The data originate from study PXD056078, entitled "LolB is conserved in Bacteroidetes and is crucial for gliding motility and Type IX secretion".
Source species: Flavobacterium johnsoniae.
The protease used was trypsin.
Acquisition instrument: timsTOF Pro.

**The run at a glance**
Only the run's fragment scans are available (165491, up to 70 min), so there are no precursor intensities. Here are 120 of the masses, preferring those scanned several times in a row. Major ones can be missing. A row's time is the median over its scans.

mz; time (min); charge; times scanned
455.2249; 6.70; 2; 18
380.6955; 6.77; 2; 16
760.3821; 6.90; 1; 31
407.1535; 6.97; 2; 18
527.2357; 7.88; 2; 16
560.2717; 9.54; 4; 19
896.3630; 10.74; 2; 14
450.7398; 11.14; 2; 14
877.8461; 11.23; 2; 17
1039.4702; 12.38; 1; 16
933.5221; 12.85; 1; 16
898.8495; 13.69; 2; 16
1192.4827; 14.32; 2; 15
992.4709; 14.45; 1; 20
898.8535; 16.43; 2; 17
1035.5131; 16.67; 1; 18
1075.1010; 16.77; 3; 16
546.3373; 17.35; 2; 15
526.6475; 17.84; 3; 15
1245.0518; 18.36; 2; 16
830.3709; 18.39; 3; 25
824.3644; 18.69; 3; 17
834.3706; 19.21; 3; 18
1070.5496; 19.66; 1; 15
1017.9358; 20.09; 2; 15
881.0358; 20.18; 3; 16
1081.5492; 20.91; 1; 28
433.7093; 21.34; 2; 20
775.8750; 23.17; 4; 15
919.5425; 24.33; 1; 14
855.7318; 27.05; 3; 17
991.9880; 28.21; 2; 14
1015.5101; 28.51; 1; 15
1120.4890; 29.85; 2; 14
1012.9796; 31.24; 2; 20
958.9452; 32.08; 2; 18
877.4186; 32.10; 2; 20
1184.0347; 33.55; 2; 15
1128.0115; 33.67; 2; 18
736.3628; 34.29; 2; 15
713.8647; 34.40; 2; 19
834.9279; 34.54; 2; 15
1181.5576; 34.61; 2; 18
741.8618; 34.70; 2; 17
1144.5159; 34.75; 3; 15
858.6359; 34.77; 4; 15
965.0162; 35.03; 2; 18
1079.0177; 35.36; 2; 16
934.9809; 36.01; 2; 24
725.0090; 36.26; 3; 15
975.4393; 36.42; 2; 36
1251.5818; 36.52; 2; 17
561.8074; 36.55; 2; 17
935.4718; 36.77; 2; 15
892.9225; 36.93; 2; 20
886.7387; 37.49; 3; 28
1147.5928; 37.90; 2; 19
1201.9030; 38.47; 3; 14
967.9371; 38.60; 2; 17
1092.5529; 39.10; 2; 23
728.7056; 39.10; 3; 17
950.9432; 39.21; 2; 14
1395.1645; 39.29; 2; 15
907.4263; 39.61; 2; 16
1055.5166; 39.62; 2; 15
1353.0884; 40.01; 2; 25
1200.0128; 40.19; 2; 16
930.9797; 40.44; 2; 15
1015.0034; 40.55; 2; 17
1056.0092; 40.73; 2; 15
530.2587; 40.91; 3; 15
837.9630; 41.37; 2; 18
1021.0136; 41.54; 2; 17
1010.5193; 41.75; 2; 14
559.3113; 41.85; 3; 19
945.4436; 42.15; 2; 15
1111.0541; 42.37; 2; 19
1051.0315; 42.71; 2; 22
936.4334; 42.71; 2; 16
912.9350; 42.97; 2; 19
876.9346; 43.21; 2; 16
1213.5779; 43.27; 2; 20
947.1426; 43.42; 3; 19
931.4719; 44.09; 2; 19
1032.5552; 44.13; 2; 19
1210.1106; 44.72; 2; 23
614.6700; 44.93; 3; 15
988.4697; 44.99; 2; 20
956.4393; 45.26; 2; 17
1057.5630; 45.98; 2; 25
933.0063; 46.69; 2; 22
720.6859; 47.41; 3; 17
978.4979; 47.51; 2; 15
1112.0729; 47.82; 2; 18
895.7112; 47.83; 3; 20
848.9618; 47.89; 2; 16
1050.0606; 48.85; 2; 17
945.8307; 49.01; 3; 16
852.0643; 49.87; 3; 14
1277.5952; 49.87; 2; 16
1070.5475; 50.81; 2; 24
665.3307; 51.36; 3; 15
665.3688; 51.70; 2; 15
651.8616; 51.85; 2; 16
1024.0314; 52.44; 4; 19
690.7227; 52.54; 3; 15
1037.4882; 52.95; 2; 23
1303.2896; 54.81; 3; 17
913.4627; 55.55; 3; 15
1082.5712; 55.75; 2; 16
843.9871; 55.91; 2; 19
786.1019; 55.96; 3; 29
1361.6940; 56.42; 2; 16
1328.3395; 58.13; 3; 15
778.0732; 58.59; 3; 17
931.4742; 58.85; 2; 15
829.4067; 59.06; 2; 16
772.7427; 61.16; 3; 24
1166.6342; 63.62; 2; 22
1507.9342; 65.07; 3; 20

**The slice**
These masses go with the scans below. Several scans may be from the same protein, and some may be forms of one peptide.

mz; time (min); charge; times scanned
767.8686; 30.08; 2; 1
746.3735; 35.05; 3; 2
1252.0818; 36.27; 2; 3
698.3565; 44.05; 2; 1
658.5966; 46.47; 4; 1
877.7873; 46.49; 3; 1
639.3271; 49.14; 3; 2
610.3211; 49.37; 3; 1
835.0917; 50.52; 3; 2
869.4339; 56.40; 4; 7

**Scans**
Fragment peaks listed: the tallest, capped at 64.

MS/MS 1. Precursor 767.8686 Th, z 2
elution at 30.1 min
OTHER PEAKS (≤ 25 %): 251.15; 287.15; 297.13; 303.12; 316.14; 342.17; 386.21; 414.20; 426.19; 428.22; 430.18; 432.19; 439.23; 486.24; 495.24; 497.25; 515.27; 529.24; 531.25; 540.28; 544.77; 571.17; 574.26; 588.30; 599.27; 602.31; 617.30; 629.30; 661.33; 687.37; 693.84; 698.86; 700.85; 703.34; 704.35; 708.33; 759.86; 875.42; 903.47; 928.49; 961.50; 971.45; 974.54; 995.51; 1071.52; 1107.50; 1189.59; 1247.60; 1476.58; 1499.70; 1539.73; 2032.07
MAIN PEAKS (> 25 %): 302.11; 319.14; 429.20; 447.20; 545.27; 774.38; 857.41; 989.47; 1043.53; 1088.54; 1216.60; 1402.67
Top candidate: HLTSTYATNVQWN [99%]
Source protein: SusC-like TonB-dependent receptor (Fjoh_0736, A5FLZ8)
Identified fragments: 251.15 (b2), 302.11 (y2-NH3), 319.14 (y2), 386.21 (int ATNV), 439.23 (b4), 447.20 (y3), 486.24 (b9-H2O^2), 495.24 (b9^2), 529.24 (y4-NH3), 540.28 (b5), 544.77 (b10^2), 703.34 (b6), 774.38 (b7), 857.41 (b8-H2O), 875.42 (b8), 971.45 (b9-H2O), 989.47 (b9), 1088.54 (b10), 1216.60 (b11), 1402.67 (b12)

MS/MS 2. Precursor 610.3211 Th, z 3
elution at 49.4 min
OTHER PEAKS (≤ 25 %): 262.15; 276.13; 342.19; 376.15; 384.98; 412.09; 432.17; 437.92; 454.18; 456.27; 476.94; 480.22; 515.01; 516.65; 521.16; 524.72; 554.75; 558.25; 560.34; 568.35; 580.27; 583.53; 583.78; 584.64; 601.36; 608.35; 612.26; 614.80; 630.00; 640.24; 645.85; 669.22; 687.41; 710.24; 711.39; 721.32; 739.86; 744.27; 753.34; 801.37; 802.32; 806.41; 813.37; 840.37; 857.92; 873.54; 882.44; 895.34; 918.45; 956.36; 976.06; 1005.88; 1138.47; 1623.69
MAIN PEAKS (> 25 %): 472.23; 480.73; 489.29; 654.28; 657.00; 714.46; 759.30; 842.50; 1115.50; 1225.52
Top candidate: SINSHDWFGALINLNK [65%] or none of these [35%]
Source protein: SusC-like TonB-dependent receptor (Fjoh_0736, A5FLZ8), if the peptide is right
Identified fragments: 558.25 (b10^2), 601.36 (y5), 645.85 (y11^2), 654.28 (b6), 714.46 (y6), 806.41 (y14-NH3^2), 840.37 (b7), 842.50 (y8), 1115.50 (b10)

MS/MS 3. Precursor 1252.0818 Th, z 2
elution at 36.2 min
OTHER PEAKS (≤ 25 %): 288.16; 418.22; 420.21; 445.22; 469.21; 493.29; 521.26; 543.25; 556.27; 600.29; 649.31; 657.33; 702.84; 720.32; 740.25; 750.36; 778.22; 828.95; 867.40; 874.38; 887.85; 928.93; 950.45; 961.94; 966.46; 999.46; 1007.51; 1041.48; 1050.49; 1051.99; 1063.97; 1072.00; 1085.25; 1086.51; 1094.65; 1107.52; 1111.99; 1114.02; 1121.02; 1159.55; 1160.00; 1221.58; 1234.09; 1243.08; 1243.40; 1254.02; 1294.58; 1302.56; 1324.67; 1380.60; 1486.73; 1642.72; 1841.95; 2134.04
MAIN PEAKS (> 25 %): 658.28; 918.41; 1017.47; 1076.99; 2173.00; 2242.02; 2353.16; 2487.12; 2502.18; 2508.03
Top candidate: TGAGNAADPYVYNTTSGITQTSSIN [90%]
Source protein: SusC-like TonB-dependent receptor (Fjoh_0736, A5FLZ8)
Identified fragments: 288.16 (int SSI), 420.21 (y4), 521.26 (y5), 543.25 (b7), 649.31 (y6), 658.28 (b8), 750.36 (y7), 918.41 (b10), 999.46 (b11-H2O), 1007.51 (y10), 1017.47 (b11), 1243.08 (prec-H2O^2), 1294.58 (b13), 1486.73 (y14)

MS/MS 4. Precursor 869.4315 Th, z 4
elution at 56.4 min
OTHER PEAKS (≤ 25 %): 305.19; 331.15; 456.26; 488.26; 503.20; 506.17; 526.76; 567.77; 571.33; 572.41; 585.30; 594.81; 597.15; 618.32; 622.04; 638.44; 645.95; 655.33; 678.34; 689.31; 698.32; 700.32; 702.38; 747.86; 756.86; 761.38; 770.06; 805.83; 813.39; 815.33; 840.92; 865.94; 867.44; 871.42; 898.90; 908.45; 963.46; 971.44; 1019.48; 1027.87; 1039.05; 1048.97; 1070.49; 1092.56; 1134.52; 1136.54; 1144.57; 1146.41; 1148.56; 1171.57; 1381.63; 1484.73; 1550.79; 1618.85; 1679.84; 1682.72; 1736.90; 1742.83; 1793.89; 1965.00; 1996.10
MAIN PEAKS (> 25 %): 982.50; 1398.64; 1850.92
Top candidate: TYTGYHFTVVNDLLGGGEFFDNTVASLRPAGR [90%]
Source protein: SusC-like TonB-dependent receptor (Fjoh_0736, A5FLZ8)
Identified fragments: 571.33 (y11^2), 655.33 (y19^3), 702.38 (y13^2), 747.86 (b13-NH3^2), 971.44 (b8), 982.50 (y19^2), 1039.05 (y20^2), 1070.49 (b9), 1144.57 (y22-H2O^2), 1381.63 (b12-NH3), 1398.64 (b12), 1550.79 (y14), 1679.84 (y15), 1736.90 (y16), 1793.89 (y17), 1850.92 (y18)

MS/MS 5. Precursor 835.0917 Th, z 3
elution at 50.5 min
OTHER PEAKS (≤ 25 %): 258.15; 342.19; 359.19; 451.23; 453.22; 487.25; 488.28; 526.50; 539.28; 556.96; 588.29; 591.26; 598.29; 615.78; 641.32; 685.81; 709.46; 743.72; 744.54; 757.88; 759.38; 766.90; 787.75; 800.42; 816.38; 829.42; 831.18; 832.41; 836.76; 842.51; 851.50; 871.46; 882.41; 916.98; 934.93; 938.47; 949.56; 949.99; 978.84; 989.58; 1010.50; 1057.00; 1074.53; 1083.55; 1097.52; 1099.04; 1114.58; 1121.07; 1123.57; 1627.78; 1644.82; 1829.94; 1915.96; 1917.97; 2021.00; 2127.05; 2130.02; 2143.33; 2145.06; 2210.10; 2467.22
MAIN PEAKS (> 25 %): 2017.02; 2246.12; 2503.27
Top candidate: SGITQTSSINSHDWFGALINLNK [90%]
Source protein: SusC-like TonB-dependent receptor (Fjoh_0736, A5FLZ8)
Identified fragments: 258.15 (b3), 359.19 (b4), 487.25 (b5), 488.28 (y4), 588.29 (b6), 598.29 (b12-H2O^2), 829.42 (prec-NH3^3), 842.51 (y8), 871.46 (y15^2), 949.99 (y17-NH3^2), 989.58 (y9), 1057.00 (b20-NH3^2), 1123.57 (y20^2), 1915.96 (y17), 2017.02 (y18), 2127.05 (y19-H2O), 2130.02 (b20), 2145.06 (y19), 2246.12 (y20), 2503.27 (prec)

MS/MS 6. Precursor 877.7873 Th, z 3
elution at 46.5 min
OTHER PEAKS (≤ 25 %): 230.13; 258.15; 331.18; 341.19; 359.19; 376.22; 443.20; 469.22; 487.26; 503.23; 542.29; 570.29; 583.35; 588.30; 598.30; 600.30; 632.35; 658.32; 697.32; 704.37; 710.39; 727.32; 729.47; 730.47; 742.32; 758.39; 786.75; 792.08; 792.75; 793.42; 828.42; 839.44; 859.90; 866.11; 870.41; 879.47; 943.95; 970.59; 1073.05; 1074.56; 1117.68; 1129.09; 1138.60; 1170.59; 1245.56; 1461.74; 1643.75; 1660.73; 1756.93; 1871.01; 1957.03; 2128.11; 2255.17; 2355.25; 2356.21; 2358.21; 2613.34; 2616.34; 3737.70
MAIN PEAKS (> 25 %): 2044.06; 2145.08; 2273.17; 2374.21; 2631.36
Compared with scan 5, the neutral mass is about 128.09 Da heavier. Recurring here: scan 5's b3, b4, b5 and b6. Moved by the same mass: scan 5's y8 to 970.59 (y9 here), y9 to 1117.68 (y10 here), y17 to 2044.06 (y18 here), y18 to 2145.08 (y19 here), y19 to 2273.17 (y20 here).
Top candidate: SGITQTSSINSHDWFGALINLNKK [90%]
Source protein: SusC-like TonB-dependent receptor (Fjoh_0736, A5FLZ8)
Identified fragments: 258.15 (b3), 359.19 (b4), 487.26 (b5), 570.29 (b6-H2O), 588.30 (b6), 598.30 (b12-H2O^2), 729.47 (y6), 792.08 (y21^3), 859.90 (b16^2), 970.59 (y9), 1073.05 (y19^2), 1117.68 (y10), 1170.59 (b22-NH3^2), 1643.75 (b15-H2O), 1756.93 (y15), 1957.03 (y17), 2044.06 (y18), 2128.11 (y19-NH3), 2145.08 (y19), 2255.17 (y20-H2O), 2273.17 (y20), 2356.21 (y21-H2O), 2374.21 (y21), 2631.36 (prec)

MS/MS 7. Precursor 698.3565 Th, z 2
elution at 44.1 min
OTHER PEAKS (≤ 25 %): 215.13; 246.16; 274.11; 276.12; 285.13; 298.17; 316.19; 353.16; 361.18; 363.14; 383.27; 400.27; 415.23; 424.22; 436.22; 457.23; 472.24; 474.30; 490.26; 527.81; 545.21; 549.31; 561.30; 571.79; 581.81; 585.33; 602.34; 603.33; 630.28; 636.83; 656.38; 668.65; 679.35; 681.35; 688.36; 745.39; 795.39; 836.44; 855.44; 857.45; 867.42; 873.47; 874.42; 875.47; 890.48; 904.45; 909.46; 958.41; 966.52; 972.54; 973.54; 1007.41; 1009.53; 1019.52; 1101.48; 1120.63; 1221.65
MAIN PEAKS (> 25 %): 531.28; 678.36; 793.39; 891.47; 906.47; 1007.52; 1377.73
Top candidate: SSTLTLDFGIDAR [99%]
Source protein: SusC-like TonB-dependent receptor (Fjoh_0736, A5FLZ8)
Identified fragments: 246.16 (y2), 276.12 (b3), 316.19 (int TLT), 361.18 (y3), 472.24 (b5-H2O), 490.26 (b5), 531.28 (y5), 585.33 (b6-H2O), 603.33 (b6), 678.36 (y6), 793.39 (y7), 904.45 (b9-H2O), 906.47 (y8), 1007.52 (y9), 1221.65 (y11)

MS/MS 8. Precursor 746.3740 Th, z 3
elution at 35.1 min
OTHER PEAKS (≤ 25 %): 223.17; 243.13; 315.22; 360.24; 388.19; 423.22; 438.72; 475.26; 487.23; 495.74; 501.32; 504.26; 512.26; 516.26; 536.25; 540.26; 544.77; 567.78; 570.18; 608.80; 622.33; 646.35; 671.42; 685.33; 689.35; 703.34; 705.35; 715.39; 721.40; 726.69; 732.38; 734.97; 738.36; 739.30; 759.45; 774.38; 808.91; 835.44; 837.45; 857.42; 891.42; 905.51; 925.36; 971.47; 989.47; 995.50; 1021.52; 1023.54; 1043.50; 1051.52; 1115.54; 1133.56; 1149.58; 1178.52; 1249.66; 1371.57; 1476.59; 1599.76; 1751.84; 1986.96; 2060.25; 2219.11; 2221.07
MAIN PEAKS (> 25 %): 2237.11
Against scan 1, the neutral mass is about 702.38 Da heavier. The peaks in common include that scan's b6, b7, b9 and b10^2. Shifted by that mass: scan 1's y2 to 1021.52 (y7 here), y3 to 1149.58 (y8 here).
Top candidate: HLTSTYATNVQWNVFDK(+57.02)R [75%] or none of these [25%]
Source protein: SusC-like TonB-dependent receptor (Fjoh_0736, A5FLZ8), if the peptide is right
Identified fragments: 360.24 (y2), 475.26 (y3), 536.25 (b10-NH3^2), 544.77 (b10^2), 608.80 (b11^2), 622.33 (y4), 685.33 (b6-H2O), 703.34 (b6), 721.40 (y5), 732.38 (y11^2), 774.38 (b7), 835.44 (y6), 857.42 (b8-H2O), 971.47 (b9-H2O), 989.47 (b9), 1021.52 (y7), 1149.58 (y8), 1986.96 (y16), 2237.11 (prec)

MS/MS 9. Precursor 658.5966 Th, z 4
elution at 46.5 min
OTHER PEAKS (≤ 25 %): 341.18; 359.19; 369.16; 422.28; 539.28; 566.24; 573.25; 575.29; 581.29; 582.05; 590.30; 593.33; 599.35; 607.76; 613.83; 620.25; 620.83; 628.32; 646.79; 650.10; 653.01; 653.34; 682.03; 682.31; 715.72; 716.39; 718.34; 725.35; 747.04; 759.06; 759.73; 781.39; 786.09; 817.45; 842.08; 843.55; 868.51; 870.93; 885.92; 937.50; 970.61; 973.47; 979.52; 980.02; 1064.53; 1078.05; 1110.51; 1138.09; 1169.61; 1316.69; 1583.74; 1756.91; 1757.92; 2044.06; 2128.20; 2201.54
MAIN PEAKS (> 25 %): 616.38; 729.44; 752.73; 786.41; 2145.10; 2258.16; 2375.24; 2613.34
Same neutral mass as scan 6, in a different charge state and at about the same time. Recurring here: that scan's b4, y15, y18 and y19.
Top candidate: SGITQTSSINSHDWFGALINLNKK [90%]
Source protein: SusC-like TonB-dependent receptor (Fjoh_0736, A5FLZ8)
Identified fragments: 341.18 (b4-H2O), 359.19 (b4), 599.35 (y5-NH3), 616.38 (y5), 653.01 (y17^3), 653.34 (y17^3 iso1), 682.03 (y18^3), 1756.91 (y15), 2044.06 (y18), 2145.10 (y19)

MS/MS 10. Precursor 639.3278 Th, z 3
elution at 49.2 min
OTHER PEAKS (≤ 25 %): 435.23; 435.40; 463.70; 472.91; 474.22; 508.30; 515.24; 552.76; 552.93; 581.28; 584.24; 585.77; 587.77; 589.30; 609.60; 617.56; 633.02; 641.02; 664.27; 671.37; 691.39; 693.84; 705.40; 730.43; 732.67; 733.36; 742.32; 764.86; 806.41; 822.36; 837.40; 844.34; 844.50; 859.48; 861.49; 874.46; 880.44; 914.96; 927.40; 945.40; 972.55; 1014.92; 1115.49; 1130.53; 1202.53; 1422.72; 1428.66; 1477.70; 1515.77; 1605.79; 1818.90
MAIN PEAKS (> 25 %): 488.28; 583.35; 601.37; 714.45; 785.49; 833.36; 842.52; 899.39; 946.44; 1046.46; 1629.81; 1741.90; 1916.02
Top candidate: SSINSHDWFGALINLNK [99%]
Source protein: SusC-like TonB-dependent receptor (Fjoh_0736, A5FLZ8)
Identified fragments: 488.28 (y4), 601.37 (y5), 714.45 (y6), 785.49 (y7), 806.41 (y14-NH3^2), 842.52 (y8), 914.96 (y16^2), 927.40 (b8), 972.55 (y9-NH3), 1202.53 (b11), 1428.66 (b13), 1741.90 (y15)

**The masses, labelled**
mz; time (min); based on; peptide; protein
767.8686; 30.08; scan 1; HLTSTYATNVQWN; SusC-like TonB-dependent receptor (A5FLZ8)
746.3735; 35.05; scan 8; HLTSTYATNVQWNVFDK(+57.02)R (uncertain); SusC-like TonB-dependent receptor (A5FLZ8), if the peptide is right
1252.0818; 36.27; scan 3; TGAGNAADPYVYNTTSGITQTSSIN; SusC-like TonB-dependent receptor (A5FLZ8)
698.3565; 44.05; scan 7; SSTLTLDFGIDAR; SusC-like TonB-dependent receptor (A5FLZ8)
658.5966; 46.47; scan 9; SGITQTSSINSHDWFGALINLNKK; SusC-like TonB-dependent receptor (A5FLZ8)
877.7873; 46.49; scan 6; SGITQTSSINSHDWFGALINLNKK; SusC-like TonB-dependent receptor (A5FLZ8)
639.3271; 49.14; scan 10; SSINSHDWFGALINLNK; SusC-like TonB-dependent receptor (A5FLZ8)
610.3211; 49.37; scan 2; SINSHDWFGALINLNK (uncertain); SusC-like TonB-dependent receptor (A5FLZ8), if the peptide is right
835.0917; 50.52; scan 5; SGITQTSSINSHDWFGALINLNK; SusC-like TonB-dependent receptor (A5FLZ8)
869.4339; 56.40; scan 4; TYTGYHFTVVNDLLGGGEFFDNTVASLRPAGR; SusC-like TonB-dependent receptor (A5FLZ8)

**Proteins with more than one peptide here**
- Scans 1, 3, 4, 5, 6, 7, 9 and 10: 7 peptides of SusC-like TonB-dependent receptor (Fjoh_0736, A5FLZ8). These scans cover residues 461-499 and 501-558 of its 942 residues. Scans 2 and 8 may belong here too.